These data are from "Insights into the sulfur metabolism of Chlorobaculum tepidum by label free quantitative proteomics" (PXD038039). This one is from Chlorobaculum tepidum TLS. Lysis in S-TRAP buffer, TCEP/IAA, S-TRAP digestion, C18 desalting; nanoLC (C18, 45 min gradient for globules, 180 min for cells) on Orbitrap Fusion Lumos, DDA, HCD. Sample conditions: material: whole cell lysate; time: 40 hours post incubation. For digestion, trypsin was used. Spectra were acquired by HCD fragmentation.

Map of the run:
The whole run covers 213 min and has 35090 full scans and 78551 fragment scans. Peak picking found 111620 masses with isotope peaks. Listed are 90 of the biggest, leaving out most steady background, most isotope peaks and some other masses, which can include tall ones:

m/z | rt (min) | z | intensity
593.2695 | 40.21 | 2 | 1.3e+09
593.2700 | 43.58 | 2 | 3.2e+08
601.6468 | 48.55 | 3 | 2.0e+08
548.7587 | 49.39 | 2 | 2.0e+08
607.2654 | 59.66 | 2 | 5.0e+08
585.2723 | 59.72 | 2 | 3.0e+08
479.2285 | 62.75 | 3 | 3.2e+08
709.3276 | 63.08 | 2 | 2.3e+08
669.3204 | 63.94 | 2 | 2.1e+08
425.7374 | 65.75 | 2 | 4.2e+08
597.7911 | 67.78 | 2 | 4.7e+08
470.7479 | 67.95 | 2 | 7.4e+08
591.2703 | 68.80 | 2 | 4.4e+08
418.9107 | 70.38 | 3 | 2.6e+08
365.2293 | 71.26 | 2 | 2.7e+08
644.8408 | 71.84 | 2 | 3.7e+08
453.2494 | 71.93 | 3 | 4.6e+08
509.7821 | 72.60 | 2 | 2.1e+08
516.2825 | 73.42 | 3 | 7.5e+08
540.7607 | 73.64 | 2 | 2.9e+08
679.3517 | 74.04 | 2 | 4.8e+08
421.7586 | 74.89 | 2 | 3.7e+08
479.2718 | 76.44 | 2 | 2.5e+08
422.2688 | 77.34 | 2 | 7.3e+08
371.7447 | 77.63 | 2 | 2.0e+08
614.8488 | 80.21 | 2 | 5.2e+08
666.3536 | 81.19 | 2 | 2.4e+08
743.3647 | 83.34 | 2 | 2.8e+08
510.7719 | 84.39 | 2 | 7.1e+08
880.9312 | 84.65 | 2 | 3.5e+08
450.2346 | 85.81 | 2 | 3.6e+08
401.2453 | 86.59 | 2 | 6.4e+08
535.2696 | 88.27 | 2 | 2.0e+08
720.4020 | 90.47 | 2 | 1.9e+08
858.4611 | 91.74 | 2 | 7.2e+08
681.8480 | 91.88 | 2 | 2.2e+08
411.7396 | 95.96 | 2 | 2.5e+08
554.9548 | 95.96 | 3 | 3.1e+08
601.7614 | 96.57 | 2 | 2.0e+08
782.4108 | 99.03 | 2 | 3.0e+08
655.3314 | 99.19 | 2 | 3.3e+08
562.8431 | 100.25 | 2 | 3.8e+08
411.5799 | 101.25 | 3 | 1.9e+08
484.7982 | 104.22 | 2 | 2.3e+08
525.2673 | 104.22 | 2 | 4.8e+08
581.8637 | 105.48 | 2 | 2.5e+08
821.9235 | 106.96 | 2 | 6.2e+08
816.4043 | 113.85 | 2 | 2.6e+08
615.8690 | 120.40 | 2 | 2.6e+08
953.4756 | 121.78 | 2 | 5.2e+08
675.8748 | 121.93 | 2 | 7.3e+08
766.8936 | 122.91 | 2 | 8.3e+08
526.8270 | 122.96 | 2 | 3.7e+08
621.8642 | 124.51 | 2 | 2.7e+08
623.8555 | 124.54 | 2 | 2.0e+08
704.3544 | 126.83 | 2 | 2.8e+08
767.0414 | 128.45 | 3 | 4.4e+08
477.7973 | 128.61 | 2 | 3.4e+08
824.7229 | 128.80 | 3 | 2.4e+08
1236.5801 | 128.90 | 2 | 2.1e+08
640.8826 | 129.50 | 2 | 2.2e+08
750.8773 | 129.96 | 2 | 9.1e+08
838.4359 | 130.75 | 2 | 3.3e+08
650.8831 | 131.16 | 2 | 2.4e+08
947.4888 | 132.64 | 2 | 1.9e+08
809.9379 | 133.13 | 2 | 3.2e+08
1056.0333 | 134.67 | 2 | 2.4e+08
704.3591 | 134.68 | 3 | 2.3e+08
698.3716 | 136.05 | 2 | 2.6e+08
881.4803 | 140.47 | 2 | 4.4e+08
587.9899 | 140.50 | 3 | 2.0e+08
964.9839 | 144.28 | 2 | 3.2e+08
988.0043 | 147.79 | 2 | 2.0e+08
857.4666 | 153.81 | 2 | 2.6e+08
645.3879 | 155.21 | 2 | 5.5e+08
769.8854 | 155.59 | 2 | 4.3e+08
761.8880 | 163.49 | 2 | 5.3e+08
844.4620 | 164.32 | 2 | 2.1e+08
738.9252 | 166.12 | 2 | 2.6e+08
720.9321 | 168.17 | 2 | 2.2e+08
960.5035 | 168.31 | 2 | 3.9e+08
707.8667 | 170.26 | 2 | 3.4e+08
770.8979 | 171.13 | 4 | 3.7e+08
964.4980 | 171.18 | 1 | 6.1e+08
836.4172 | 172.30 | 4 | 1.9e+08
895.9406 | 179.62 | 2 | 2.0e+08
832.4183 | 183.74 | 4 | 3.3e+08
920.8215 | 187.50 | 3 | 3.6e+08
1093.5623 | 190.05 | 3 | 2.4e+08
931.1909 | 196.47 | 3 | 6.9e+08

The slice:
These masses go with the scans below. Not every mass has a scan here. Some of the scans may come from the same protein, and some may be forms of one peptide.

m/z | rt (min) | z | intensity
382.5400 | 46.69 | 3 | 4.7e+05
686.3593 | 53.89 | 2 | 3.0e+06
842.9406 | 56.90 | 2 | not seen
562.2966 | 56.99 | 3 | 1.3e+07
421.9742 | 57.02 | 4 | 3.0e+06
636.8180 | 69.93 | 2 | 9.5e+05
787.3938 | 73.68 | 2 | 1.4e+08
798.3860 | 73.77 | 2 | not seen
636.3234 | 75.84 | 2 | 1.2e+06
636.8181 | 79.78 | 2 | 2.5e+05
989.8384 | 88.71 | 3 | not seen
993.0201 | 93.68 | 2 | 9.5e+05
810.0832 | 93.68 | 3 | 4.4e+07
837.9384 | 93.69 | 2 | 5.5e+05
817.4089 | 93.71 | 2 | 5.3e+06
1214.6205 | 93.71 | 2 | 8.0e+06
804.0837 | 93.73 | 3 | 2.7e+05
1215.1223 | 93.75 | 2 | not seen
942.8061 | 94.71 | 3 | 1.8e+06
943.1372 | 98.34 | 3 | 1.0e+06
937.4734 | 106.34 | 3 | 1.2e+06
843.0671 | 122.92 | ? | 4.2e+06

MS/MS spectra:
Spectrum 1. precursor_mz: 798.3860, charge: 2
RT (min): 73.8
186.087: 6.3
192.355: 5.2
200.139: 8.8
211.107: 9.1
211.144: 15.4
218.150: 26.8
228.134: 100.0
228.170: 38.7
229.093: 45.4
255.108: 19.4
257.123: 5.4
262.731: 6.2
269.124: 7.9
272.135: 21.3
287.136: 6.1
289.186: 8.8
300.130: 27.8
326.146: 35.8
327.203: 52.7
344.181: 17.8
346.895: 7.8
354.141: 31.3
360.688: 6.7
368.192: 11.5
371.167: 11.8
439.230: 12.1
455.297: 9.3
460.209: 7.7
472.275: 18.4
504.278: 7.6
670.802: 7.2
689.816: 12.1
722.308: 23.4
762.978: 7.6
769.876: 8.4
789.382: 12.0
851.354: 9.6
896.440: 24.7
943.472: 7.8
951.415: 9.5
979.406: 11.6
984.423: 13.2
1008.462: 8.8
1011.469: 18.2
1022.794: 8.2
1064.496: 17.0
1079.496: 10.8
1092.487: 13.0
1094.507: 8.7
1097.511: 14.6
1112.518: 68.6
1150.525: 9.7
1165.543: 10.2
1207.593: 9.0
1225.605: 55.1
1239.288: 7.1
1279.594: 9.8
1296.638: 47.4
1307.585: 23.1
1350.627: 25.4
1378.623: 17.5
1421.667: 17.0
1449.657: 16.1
Assignment: GGNAALTDEQLTNAAK with a sodium ion in place of a proton (+21.982 Da) (unlocalised)
Posterior probability: 0.90
Fragment matches:
int. NA	186.087
y_2-H2O	200.139
y_2	218.150
b_3	229.093
int. NAA	257.123
int. TNA-H2O	269.124
a_4	272.135
int. TNA	287.136
y_3	289.186
b_4	300.130
b_5-NH3	354.141
b_5	371.167
y_5	504.278
b_8	722.308
y_15++	769.876
p-H2O++	789.382
b_9	851.354
a_10	951.415
b_10	979.406
y_9	1011.469
a_11	1064.496
b_11	1092.487
y_10-H2O	1094.507
y_10	1112.518
y_11-H2O	1207.593
y_11	1225.605
a_13	1279.594
y_12	1296.638
b_13	1307.585
a_14	1350.627
b_14	1378.623
a_15	1421.667
b_15	1449.657

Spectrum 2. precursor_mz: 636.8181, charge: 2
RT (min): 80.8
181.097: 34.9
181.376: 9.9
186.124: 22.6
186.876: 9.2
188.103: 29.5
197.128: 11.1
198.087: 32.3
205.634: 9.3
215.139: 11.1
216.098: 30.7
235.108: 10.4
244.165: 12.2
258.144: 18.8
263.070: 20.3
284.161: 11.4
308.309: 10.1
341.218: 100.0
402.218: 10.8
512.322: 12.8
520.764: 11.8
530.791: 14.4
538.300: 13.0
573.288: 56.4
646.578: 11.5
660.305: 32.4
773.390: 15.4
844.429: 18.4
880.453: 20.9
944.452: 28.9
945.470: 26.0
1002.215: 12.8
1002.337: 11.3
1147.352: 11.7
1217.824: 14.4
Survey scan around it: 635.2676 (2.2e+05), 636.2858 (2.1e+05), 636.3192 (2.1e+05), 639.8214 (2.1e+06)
Assignment: NTINGLN(deam)GM(ox)PPK
Posterior probability: 0.95
Fragment matches:
a_2	188.103
int. TI-H2O	197.128
b_2-H2O	198.087
int. TI	215.139
b_2	216.098
y_2	244.165
y_3	341.218
y_10-NH3++	520.764
y_6	660.305
y_7	773.390
y_9-CH4SO	880.453
y_9	944.452

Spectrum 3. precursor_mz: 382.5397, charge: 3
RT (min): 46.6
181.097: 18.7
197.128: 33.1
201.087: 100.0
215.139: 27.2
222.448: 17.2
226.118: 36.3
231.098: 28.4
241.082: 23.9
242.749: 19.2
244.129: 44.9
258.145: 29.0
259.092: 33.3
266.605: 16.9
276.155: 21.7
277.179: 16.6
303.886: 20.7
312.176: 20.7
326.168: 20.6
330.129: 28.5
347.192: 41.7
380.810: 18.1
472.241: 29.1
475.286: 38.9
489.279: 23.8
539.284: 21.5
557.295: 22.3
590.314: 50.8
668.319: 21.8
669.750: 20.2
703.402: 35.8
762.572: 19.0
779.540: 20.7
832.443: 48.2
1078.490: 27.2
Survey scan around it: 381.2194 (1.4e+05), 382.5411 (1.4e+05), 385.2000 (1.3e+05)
Assignment: LAEEIDKAEK
Posterior probability: 0.99
Fragment matches:
y_2-H2O	258.145
y_2	276.155
int. AEE	330.129
y_3	347.192
y_8-H2O++	472.241
y_4	475.286
y_5	590.314
y_6	703.402
y_7	832.443

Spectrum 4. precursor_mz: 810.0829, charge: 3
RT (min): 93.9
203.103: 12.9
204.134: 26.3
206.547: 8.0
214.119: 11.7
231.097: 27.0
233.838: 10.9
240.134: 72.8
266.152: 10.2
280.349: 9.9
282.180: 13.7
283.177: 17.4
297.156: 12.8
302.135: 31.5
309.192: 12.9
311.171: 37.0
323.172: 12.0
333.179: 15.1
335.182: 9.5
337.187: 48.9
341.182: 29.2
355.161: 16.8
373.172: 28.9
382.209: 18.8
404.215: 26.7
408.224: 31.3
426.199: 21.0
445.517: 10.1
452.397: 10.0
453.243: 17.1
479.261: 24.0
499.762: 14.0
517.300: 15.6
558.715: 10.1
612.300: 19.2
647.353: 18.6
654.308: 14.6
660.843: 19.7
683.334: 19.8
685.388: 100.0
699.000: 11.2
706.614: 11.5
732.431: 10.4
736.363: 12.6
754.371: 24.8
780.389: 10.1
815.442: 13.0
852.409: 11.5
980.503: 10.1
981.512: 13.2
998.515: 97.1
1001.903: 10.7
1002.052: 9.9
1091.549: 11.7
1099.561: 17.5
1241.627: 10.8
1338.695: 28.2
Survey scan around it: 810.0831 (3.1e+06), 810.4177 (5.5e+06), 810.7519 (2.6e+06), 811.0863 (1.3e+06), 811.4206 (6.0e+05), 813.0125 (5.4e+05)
Assignment: TEAAAPAAAPAPAPAATPTDPALAEGK
Posterior probability: 0.99
Fragment matches:
a_2	203.103
y_2	204.134
int. AAA	214.119
b_2	231.097
int. AAP	240.134
int. PAP	266.152
int. PAL	282.180
b_3	302.135
int. AAAP	311.171
y_3	333.179
int. APAP	337.187
int. PAAT	341.182
b_4-H2O	355.161
b_4	373.172
y_4	404.215
int. PAAAP	408.224
b_5-H2O	426.199
int. PAAAPA	479.261
y_10++	499.762
y_5	517.300
b_7	612.300
y_14-H2O++	660.843
b_8	683.334
y_7	685.388
b_9-H2O	736.363
b_9	754.371
y_10-H2O	980.503
y_10	998.515
y_11	1099.561
y_13	1241.627
y_14	1338.695

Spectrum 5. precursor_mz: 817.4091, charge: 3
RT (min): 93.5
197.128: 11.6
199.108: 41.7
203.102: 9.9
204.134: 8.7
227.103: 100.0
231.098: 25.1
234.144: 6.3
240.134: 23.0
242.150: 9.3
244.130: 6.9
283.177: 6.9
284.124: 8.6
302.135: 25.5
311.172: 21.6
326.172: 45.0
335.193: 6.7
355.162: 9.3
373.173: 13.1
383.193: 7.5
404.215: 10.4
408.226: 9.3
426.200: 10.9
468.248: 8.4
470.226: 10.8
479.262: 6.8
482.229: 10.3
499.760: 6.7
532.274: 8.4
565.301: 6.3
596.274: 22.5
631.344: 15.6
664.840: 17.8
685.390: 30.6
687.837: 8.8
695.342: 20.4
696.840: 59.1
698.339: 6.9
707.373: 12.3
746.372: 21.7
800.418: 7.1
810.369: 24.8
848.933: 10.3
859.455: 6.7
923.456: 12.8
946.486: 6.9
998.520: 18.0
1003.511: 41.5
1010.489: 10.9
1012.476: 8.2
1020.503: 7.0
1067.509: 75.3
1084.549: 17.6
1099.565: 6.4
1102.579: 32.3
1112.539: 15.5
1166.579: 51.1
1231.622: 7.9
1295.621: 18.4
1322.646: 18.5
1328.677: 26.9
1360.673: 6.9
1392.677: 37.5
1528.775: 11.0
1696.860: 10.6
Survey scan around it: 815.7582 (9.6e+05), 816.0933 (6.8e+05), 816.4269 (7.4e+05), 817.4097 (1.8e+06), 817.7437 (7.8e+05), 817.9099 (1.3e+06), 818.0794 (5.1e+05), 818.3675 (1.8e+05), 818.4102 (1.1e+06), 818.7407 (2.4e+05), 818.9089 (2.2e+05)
Assignment: TEAAAPAAAPAPAPAATPTDPALAEGK, carrying a sodium ion in place of a proton (+21.982 Da) at an undetermined site
Posterior probability: 0.40
Close rivals: something else (0.60)
Fragment matches:
a_2	203.102
y_2	204.134
b_2	231.098
int. AAP	240.134
int. AAT	244.130
b_3-H2O	284.124
b_3	302.135
int. AAAP	311.172
b_4-H2O	355.162
b_4	373.173
y_4	404.215
int. PAAAP	408.226
b_5-H2O	426.200
int. PAAAPA	479.262
y_7	685.390
y_17++	800.418
y_18++	848.933
y_9	923.456
y_21-H2O++	946.486
y_10	1020.503
y_26-NH3++	1166.579
y_14	1360.673
y_16	1528.775
y_18	1696.860

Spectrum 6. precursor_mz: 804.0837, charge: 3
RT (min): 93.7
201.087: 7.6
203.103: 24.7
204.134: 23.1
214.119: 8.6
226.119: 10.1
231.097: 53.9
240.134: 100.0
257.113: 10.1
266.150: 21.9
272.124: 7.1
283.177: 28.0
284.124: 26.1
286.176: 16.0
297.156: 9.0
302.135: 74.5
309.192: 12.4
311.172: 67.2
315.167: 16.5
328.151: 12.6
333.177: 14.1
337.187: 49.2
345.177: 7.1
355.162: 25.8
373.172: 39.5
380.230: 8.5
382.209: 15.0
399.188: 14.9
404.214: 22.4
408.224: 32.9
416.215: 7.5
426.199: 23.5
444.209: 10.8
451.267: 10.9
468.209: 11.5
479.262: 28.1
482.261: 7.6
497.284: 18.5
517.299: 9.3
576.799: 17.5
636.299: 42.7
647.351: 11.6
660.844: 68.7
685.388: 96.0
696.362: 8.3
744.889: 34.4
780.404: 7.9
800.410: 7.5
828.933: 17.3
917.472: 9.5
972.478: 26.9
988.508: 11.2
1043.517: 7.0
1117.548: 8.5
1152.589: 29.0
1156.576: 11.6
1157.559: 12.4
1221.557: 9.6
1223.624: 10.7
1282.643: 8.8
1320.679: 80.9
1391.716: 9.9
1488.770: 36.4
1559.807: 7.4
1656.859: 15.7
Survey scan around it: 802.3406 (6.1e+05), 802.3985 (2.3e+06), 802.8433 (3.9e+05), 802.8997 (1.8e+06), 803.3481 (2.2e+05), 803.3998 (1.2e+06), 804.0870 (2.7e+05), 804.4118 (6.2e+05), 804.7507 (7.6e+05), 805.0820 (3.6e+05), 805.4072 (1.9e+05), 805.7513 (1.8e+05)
Assignment: TEAAAPAAAPAPAPAAT(-h2o)PTDPALAEGK
Posterior probability: 0.40
Close rivals: TEAAAPAAAPAPAPAATPT(-h2o)DPALAEGK (0.40); TEAAAPAAAPAPAPAATPTD(-h2o)PALAEGK (0.05)
Fragment matches (best match):
int. EA	201.087
a_2	203.103
y_2	204.134
int. AAA	214.119
int. AAT(-h2o)	226.119
b_2	231.097
int. AAP	240.134
int. PAP	266.150
int. EAA	272.124
b_3-H2O	284.124
b_3	302.135
int. AAAP	311.172
y_3-H2O	315.167
y_3	333.177
int. APAP	337.187
a_4	345.177
b_4-H2O	355.162
b_4	373.172
y_4	404.214
int. PAAAP	408.224
a_5	416.215
b_5-H2O	426.199
b_5	444.209
int. PAAAPA	479.262
int. PALAE	482.261
y_5	517.299
y_12++	576.799
y_14++	660.844
y_7	685.388
y_15++	696.362
y_16++	744.889
y_17++	780.404
y_8	800.410
y_18++	828.933
y_12	1152.589
y_13	1223.624
y_14	1320.679
y_15	1391.716
y_16	1488.770
y_17	1559.807
y_18	1656.859

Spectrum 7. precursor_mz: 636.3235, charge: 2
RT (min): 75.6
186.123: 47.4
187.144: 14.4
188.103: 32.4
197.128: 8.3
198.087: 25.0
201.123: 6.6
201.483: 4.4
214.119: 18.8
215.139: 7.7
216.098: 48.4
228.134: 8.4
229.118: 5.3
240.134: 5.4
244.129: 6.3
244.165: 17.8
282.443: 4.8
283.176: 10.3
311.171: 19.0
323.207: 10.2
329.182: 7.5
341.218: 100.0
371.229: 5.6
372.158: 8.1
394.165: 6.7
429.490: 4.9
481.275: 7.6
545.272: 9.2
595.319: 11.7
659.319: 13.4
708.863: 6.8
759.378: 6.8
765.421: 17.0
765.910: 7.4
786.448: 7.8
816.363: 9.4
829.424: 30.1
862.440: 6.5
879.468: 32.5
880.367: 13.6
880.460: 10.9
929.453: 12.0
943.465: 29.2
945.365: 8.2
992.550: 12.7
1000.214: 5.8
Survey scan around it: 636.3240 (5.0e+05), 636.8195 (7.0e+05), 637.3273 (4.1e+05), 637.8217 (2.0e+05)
Compared with scan 2, the neutral mass is about 0.99 Da lighter. The peaks in common include scan 2's b_2, y_2 and y_3. Moved by the same mass: scan 2's y_6 to 659.319, y_9 to 943.465.
Assignment: NTINGLNGM(ox)PPK
Posterior probability: 0.99
Fragment matches:
int. TI-CO	187.144
a_2	188.103
int. TI-H2O	197.128
b_2-H2O	198.087
int. TI	215.139
b_2	216.098
int. IN	228.134
y_2	244.165
b_3-H2O	311.171
y_3-H2O	323.207
b_3	329.182
y_3	341.218
y_5-CH4SO	481.275
y_5	545.272
b_6-H2O	595.319
y_6	659.319
y_8-CH4SO	765.421
y_8	829.424
y_9-CH4SO	879.468
y_9	943.465
y_10-CH4SO	992.550

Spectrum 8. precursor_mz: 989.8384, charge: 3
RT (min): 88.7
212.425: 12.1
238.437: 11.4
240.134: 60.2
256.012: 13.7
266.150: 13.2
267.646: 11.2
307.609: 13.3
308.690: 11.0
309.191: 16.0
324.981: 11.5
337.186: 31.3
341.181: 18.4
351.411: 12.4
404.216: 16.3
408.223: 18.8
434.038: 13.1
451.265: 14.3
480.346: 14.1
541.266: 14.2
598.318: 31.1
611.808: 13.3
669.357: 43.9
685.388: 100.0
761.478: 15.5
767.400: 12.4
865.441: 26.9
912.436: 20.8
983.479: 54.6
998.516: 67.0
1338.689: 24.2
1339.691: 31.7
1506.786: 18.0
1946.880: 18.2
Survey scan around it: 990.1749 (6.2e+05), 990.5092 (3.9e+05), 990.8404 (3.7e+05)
Against scan 4, this peptide measures about 539.27 Da heavier. The peaks in common include scan 4's y_4, y_7, y_10 and y_14. Shifted by that mass: scan 4's b_4 to 912.436 (b_9 here).
Assignment: ADQPKTEAAAPAAAPAPAPAATPTDPALAEGK
Posterior probability: 0.90
Fragment matches:
int. AAP	240.134
int. PAP	266.150
int. APAP	337.186
int. PAAT	341.181
y_4	404.216
int. PAAAP	408.223
int. PKTEAA	598.318
b_13++	611.808
y_7	685.388
b_9	912.436
b_10	983.479
y_10	998.516
y_14	1338.689
y_14 iso1	1339.691
y_16	1506.786

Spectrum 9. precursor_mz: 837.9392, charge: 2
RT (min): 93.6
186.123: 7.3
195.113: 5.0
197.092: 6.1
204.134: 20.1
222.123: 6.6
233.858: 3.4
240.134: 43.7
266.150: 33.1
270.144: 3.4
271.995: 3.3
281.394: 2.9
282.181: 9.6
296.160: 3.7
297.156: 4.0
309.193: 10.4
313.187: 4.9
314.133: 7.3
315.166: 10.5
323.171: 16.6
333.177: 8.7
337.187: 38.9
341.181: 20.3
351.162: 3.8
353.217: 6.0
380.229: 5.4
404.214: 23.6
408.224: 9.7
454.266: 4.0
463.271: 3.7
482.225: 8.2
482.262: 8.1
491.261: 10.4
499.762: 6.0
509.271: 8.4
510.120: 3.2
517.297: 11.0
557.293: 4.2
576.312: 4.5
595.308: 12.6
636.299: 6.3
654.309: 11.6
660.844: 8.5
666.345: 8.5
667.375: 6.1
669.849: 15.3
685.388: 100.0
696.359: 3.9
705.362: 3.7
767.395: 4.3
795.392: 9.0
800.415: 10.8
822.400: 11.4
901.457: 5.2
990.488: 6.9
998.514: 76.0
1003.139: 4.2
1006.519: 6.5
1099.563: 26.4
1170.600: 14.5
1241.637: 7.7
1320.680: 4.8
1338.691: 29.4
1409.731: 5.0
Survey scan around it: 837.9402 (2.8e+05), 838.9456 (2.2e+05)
Compared with scan 4, the neutral mass is about 753.36 Da lighter. The two peak together, so the shorter may have broken off the longer in the ion source. Recurring here: that scan's y_4, y_5, y_7, y_10, y_10++, y_11, y_13 and y_14.
Assignment: PAPAPAATPTDPALAEGK
Posterior probability: 0.98
Fragment matches:
y_2-H2O	186.123
y_2	204.134
int. APA	240.134
b_3	266.150
int. ATP	270.144
int. PAL	282.181
a_4	309.193
int. PTD	314.133
y_3-H2O	315.166
y_3	333.177
b_4	337.187
int. PAAT	341.181
int. PALA	353.217
y_4	404.214
int. PAPAA	408.224
int. PTDPA	482.225
int. PALAE	482.262
y_10++	499.762
int. PAPAAT	509.271
y_5	517.297
b_7	576.312
int. PTDPAL	595.308
y_14-H2O++	660.844
y_7-H2O	667.375
y_14++	669.849
y_7	685.388
y_15-H2O++	696.359
y_15++	705.362
y_8	800.415
y_9	901.457
b_11	990.488
y_10	998.514
y_11	1099.563
y_12	1170.600
y_13	1241.637
y_14-H2O	1320.680
y_14	1338.691
y_15	1409.731

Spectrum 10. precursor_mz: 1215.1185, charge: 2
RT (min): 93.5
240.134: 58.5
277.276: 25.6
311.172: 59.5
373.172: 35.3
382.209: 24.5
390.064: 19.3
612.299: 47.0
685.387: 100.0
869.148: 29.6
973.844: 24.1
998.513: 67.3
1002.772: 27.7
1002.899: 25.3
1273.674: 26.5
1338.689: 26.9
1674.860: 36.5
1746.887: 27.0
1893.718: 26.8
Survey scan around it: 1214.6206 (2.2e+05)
Assignment: TEAAAPAAAPAPAPAATPTDPALAEGK as its M+1 isotope
Posterior probability: 0.60
Close rivals: something else (0.40)
Fragment matches:
int. AAP	240.134
int. AAAP	311.172
b_4	373.172
b_7	612.299
y_7	685.387
y_10	998.513
y_14	1338.689
y_18	1674.860

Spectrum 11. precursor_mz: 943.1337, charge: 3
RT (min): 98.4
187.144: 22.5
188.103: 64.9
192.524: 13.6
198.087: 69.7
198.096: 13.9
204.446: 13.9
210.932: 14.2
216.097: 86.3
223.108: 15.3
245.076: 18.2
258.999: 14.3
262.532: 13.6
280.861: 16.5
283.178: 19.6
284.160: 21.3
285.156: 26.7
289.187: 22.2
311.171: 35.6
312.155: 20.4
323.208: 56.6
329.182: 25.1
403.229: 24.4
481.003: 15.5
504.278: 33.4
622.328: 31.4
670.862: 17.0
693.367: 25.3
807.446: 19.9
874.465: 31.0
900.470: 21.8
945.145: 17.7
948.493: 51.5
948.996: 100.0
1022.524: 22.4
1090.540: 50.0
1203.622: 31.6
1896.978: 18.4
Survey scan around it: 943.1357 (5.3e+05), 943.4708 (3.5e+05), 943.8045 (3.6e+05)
Assignment: NTINGLNGM(ox)PPKGGN(deam)AALTDEQLTNAAK
Posterior probability: 0.45
Close rivals: NTINGLN(deam)GM(ox)PPKGGNAALTDEQLTNAAK (0.25); NTIN(deam)GLNGM(ox)PPKGGNAALTDEQLTNAAK (0.15); something else (0.15)
Fragment matches (best match):
a_2	188.103
b_2-H2O	198.087
b_2	216.097
int. DE	245.076
int. PKG	283.178
int. ING	285.156
y_3	289.187
b_3-H2O	311.171
b_3-NH3	312.155
int. PPK	323.208
b_3	329.182
y_4	403.229
y_5	504.278
y_8	874.465
y_18++	900.470
y_19++	948.996
y_10	1090.540
y_11	1203.622
y_19	1896.978

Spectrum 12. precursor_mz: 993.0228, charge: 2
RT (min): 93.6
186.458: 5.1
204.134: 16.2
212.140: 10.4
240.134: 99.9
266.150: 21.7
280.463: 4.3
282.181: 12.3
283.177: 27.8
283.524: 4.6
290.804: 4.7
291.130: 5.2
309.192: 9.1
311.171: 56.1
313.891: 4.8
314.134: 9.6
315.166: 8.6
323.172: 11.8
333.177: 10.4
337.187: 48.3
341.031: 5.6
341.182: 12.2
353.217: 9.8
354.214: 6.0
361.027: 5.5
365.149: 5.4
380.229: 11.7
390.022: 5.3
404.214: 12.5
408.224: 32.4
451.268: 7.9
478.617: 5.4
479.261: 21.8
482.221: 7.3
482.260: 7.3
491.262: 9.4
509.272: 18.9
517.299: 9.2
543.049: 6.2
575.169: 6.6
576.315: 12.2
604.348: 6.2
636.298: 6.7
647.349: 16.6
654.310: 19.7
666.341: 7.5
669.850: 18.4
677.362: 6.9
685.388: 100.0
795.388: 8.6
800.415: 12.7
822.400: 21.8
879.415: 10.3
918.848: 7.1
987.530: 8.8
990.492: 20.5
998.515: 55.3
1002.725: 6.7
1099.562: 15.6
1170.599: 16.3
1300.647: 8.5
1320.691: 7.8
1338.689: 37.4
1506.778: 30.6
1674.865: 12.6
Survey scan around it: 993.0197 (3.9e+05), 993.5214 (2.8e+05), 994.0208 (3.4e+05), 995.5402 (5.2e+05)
Relative to scan 9, the neutral mass is about 310.17 Da heavier. The two peak together, so the shorter may have broken off the longer in the ion source. Recurring here: scan 9's y_5, y_7, y_8, y_10, y_11, y_12, y_14 and y_14++. Shifted by that mass: scan 9's b_3 to 576.315 (b_7 here), b_4 to 647.349 (b_8 here), b_11 to 1300.647 (b_15 here).
Assignment: PAAAPAPAPAATPTDPALAEGK
Posterior probability: 0.99
Fragment matches:
y_2	204.134
a_3	212.140
b_3	240.134
int. PAP	266.150
int. PAL	282.181
a_4	283.177
b_4	311.171
int. PTD	314.134
y_3-H2O	315.166
y_3	333.177
int. APAP	337.187
int. PAAT	341.182
int. PALA	353.217
a_5	380.229
y_4	404.214
b_5	408.224
a_6	451.268
b_6	479.261
int. PTDPA	482.221
int. PALAE	482.260
int. PAPAAT	509.272
y_5	517.299
b_7	576.315
b_8	647.349
y_14++	669.850
y_7	685.388
y_8	800.415
b_12	987.530
y_10	998.515
y_11	1099.562
y_12	1170.599
b_15	1300.647
y_14	1338.689
y_16	1506.778
y_18	1674.865

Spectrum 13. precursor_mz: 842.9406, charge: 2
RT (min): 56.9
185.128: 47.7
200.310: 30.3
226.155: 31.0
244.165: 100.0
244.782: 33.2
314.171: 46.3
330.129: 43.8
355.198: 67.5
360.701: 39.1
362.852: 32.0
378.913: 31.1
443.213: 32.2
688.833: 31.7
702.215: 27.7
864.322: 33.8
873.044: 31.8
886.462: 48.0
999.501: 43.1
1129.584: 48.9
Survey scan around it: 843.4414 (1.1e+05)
Assignment: LAEEIDKAEKADQPK
Posterior probability: 0.99
Fragment matches:
b_2	185.128
y_2-H2O	226.155
y_2	244.165
b_3	314.171
int. AEE	330.129
y_3-NH3	355.198
b_4	443.213
y_8	886.462
b_9	999.501
y_10	1129.584

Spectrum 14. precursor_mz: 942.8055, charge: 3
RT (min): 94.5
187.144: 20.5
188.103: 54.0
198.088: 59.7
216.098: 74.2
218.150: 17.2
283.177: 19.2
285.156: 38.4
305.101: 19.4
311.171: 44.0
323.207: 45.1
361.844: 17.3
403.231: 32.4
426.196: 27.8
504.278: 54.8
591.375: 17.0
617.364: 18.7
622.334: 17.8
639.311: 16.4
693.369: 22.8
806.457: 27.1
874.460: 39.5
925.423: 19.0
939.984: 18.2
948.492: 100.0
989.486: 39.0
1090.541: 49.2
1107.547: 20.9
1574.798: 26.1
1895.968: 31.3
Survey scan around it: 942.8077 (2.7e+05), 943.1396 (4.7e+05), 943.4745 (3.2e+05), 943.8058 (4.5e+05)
Assignment: NTINGLNGM(ox)PPKGGNAALTDEQLTNAAK
Posterior probability: 0.90
Fragment matches:
a_2	188.103
b_2-H2O	198.088
b_2	216.098
y_2	218.150
int. PKG	283.177
int. ING	285.156
b_3-H2O	311.171
int. PPK	323.207
y_4	403.231
b_4-NH3	426.196
y_5	504.278
y_6	617.364
y_8	874.460
y_19-NH3++	939.984
y_19++	948.492
y_9	989.486
y_10	1090.541
y_22++	1107.547
y_19	1895.968

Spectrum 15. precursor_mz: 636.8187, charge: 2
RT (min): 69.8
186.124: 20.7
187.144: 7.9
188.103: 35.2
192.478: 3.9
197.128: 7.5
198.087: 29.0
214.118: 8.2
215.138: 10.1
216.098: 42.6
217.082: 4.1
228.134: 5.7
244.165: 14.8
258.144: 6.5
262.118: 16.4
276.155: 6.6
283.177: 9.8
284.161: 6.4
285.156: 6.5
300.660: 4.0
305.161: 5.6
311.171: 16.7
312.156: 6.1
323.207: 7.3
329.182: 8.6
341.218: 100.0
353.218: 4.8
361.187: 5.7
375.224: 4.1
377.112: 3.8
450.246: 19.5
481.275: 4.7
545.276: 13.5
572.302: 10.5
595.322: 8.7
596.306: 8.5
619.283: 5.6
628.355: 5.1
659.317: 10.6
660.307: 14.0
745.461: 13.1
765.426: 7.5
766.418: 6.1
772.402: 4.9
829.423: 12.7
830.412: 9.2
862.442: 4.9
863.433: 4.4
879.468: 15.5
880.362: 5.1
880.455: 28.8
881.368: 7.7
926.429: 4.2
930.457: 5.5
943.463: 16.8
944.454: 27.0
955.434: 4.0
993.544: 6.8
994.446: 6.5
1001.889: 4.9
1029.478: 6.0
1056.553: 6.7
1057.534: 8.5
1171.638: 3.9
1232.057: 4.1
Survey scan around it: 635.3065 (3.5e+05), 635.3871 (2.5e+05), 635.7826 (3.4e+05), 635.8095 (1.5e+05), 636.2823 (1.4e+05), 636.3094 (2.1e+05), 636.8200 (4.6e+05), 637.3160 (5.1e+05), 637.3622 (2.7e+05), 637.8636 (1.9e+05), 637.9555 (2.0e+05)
The same precursor as scan 2, but 11 min earlier. A modification may sit on another residue here, which would move the fragments between the two sites. Shared peaks include scan 2's b_2, y_2, y_3 and y_9.
Assignment: NTIN(deam)GLNGM(ox)PPK
Posterior probability: 0.85
Close rivals: NTINGLNGM(ox)PPK as its M+1 isotope (0.10)
Fragment matches (best match):
int. TI-CO	187.144
a_2	188.103
int. TI-H2O	197.128
b_2-H2O	198.087
int. TI	215.138
b_2	216.098
int. LN	228.134
y_2	244.165
int. GLN	285.156
b_3-H2O	311.171
b_3-NH3	312.156
y_3-H2O	323.207
b_3	329.182
y_3	341.218
y_5-CH4SO	481.275
y_5	545.276
y_6-CH4SO	595.322
b_6-H2O	596.306
y_6	659.317
y_8-CH4SO	765.426
y_7	772.402
y_8	829.423
y_9-CH4SO	880.455
y_9	944.454
y_10	1057.534

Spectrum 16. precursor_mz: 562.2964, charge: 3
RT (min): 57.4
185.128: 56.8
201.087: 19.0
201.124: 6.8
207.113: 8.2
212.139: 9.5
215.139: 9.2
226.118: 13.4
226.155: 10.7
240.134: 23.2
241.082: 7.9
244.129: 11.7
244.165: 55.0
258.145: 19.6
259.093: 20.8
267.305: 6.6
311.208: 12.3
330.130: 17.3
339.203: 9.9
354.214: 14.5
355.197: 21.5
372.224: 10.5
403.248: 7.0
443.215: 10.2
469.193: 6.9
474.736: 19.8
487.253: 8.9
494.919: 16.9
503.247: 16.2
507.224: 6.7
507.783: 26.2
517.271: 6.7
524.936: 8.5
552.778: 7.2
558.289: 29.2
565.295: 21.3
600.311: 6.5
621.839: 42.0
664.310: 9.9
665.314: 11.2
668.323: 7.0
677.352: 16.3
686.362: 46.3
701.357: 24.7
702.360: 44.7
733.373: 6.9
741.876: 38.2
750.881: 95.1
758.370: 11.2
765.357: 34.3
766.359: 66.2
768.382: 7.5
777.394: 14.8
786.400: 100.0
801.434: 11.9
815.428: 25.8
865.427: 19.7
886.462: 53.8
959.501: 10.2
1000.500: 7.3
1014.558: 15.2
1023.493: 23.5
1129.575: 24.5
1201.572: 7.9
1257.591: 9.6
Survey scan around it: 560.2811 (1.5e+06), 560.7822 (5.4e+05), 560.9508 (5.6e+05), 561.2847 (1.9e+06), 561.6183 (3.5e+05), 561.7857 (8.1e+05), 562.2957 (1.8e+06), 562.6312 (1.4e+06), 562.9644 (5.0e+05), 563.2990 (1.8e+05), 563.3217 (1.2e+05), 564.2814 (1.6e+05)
Same neutral mass as scan 13, at another charge. The peaks in common include scan 13's b_2, b_4, y_2, y_8 and y_10.
Assignment: LAEEIDKAEKADQPK
Posterior probability: 0.99
Fragment matches:
b_2	185.128
int. AE	201.087
int. QP	226.118
y_2-H2O	226.155
int. EE-H2O	241.082
y_4++	244.129
y_2	244.165
int. EE	259.093
int. AEE	330.130
y_3-H2O	354.214
y_3-NH3	355.197
y_3	372.224
b_4	443.215
y_4	487.253
y_9++	507.783
y_5	558.289
y_10++	565.295
y_11++	621.839
y_12-H2O++	677.352
y_12++	686.362
y_13-H2O++	741.876
y_13++	750.881
y_14-H2O++	777.394
y_14++	786.400
y_7	815.428
y_8	886.462
y_9	1014.558
y_10	1129.575
Further peaks fit a co-eluting peptide: VGTVTM(ox)DQVR (2+, m/z 561.28): b_3 258.145, y_4 517.271, y_5 664.310, y_6 765.357

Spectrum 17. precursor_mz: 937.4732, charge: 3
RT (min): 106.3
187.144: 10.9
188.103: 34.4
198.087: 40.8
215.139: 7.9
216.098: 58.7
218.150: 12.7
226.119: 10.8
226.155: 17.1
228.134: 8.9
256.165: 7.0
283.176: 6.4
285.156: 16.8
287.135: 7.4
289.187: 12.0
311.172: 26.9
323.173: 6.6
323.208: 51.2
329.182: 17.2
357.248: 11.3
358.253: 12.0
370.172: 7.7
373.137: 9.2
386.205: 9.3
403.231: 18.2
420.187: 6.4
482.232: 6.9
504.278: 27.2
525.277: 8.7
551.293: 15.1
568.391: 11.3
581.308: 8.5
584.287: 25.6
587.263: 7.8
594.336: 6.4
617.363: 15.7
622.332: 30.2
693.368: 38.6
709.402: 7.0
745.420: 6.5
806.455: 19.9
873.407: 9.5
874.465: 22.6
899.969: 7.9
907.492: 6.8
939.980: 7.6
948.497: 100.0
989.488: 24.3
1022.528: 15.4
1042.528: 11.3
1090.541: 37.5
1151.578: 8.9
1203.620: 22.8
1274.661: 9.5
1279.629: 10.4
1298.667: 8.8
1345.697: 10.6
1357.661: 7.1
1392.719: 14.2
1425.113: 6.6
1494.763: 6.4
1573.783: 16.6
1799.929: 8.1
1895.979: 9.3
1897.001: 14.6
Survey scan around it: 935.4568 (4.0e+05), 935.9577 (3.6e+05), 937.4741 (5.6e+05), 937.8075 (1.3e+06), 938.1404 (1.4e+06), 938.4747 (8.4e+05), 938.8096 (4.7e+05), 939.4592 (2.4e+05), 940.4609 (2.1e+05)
Compared with scan 14, the neutral mass is about 16.00 Da lighter. Recurring here: that scan's y_4, y_5, y_6, y_8, y_9, y_10, y_19 and y_19++.
Assignment: NTINGLNGMPPKGGNAALTDEQLTNAAK
Posterior probability: 0.99
Fragment matches:
int. TI-CO	187.144
a_2	188.103
b_2-H2O	198.087
int. TI	215.139
b_2	216.098
y_2	218.150
int. PK	226.155
int. IN	228.134
int. AAL	256.165
int. PKG	283.176
int. ING	285.156
int. TNA	287.135
y_3	289.187
b_3-H2O	311.172
int. PPK	323.208
b_3	329.182
int. DEQ	373.137
y_4-NH3	386.205
y_4	403.231
b_5-H2O	482.232
y_5	504.278
int. PKGGNA	525.277
int. PPKGGN	551.293
y_6	617.363
y_7	745.420
y_8	874.465
y_18++	899.969
y_19-NH3++	939.980
y_19++	948.497
y_9	989.488
y_21++	1042.528
y_10	1090.541
y_11	1203.620
y_12	1274.661
y_13	1345.697
y_16	1573.783
y_19	1895.979

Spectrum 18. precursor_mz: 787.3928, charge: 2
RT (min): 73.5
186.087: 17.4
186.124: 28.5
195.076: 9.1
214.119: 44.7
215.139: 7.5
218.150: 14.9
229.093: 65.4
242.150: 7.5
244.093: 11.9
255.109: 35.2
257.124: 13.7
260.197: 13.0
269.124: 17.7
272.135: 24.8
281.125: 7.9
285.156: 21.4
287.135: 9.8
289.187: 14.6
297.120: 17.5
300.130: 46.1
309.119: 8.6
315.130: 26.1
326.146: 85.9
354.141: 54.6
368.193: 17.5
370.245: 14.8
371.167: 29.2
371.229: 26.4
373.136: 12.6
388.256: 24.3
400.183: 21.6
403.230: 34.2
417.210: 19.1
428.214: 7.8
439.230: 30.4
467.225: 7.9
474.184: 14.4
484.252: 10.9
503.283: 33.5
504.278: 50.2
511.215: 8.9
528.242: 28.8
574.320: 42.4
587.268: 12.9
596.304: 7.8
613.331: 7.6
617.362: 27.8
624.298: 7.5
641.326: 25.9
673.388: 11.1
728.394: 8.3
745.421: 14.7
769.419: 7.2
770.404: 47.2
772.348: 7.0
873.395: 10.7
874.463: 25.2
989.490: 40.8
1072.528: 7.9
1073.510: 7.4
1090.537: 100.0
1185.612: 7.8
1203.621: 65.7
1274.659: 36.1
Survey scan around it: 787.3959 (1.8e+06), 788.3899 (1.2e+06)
Relative to scan 1, the neutral mass is about 21.99 Da lighter. Shared peaks include scan 1's b_3, b_4, b_5, y_2, y_3 and y_5. Moved by the same mass: scan 1's y_9 to 989.490, y_10 to 1090.537, y_11 to 1203.621, y_12 to 1274.659.
Assignment: GGNAALTDEQLTNAAK
Posterior probability: 0.99
Fragment matches:
int. NA	186.087
int. LT	215.139
y_2	218.150
b_3	229.093
int. QL	242.150
int. NAA	257.124
int. TNA-H2O	269.124
a_4	272.135
int. TNA	287.135
y_3	289.187
b_4	300.130
b_5-NH3	354.141
b_5	371.167
int. DEQ	373.136
y_4	403.230
b_6-NH3	467.225
int. TDEQ	474.184
b_6	484.252
y_5	504.278
y_6	617.362
y_7-NH3	728.394
y_7	745.421
y_8	874.463
y_9	989.490
y_10-H2O	1072.528
y_10-NH3	1073.510
y_10	1090.537
y_11-H2O	1185.612
y_11	1203.621
y_12	1274.659

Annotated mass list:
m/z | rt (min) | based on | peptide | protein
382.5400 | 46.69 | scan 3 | LAEEIDKAEK | Cytochrome c-555, membrane-bound (Q8KG95)
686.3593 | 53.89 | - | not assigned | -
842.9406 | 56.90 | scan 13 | LAEEIDKAEKADQPK | Cytochrome c-555, membrane-bound (Q8KG95)
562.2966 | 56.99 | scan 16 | LAEEIDKAEKADQPK | Cytochrome c-555, membrane-bound (Q8KG95)
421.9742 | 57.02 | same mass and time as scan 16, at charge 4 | LAEEIDKAEKADQPK | Cytochrome c-555, membrane-bound (Q8KG95)
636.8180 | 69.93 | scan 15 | NTIN(deam)GLNGM(ox)PPK | Cytochrome c-555, membrane-bound (Q8KG95)
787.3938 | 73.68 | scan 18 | GGNAALTDEQLTNAAK | Cytochrome c-555, membrane-bound (Q8KG95)
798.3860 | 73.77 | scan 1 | GGNAALTDEQLTNAAK with a sodium ion in place of a proton (+21.982 Da) (unlocalised) | Cytochrome c-555, membrane-bound (Q8KG95)
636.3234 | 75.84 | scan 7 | NTINGLNGM(ox)PPK | Cytochrome c-555, membrane-bound (Q8KG95)
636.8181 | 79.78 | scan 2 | NTINGLN(deam)GM(ox)PPK | Cytochrome c-555, membrane-bound (Q8KG95)
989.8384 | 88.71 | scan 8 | ADQPKTEAAAPAAAPAPAPAATPTDPALAEGK | Cytochrome c-555, membrane-bound (Q8KG95)
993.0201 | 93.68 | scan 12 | PAAAPAPAPAATPTDPALAEGK | Cytochrome c-555, membrane-bound (Q8KG95)
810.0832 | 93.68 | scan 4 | TEAAAPAAAPAPAPAATPTDPALAEGK | Cytochrome c-555, membrane-bound (Q8KG95)
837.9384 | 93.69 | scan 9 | PAPAPAATPTDPALAEGK | Cytochrome c-555, membrane-bound (Q8KG95)
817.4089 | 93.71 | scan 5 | TEAAAPAAAPAPAPAATPTDPALAEGK plus a sodium ion in place of a proton (+21.982 Da), site not determined (only a guess) | Cytochrome c-555, membrane-bound (Q8KG95), if the peptide is right
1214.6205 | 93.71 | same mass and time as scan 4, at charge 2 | TEAAAPAAAPAPAPAATPTDPALAEGK | Cytochrome c-555, membrane-bound (Q8KG95)
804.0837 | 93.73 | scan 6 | TEAAAPAAAPAPAPAAT(-h2o)PTDPALAEGK (site uncertain) | Cytochrome c-555, membrane-bound (Q8KG95)
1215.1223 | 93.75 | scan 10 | TEAAAPAAAPAPAPAATPTDPALAEGK as its M+1 isotope (uncertain) | Cytochrome c-555, membrane-bound (Q8KG95), if the peptide is right
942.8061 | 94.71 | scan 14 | NTINGLNGM(ox)PPKGGNAALTDEQLTNAAK | Cytochrome c-555, membrane-bound (Q8KG95)
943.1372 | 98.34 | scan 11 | NTINGLNGM(ox)PPKGGN(deam)AALTDEQLTNAAK (site uncertain) | Cytochrome c-555, membrane-bound (Q8KG95)
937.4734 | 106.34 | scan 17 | NTINGLNGMPPKGGNAALTDEQLTNAAK | Cytochrome c-555, membrane-bound (Q8KG95)
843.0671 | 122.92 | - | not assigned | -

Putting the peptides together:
- Scans 1, 2, 3, 4, 6, 7, 8, 9, 11, 12, 13, 14, 15, 16, 17 and 18: 9 peptides of Cytochrome c-555, membrane-bound (CT0073, Q8KG95). These scans cover residues 27-68 and 109-136 of its 143 residues. Scans 5 and 10 may belong here too.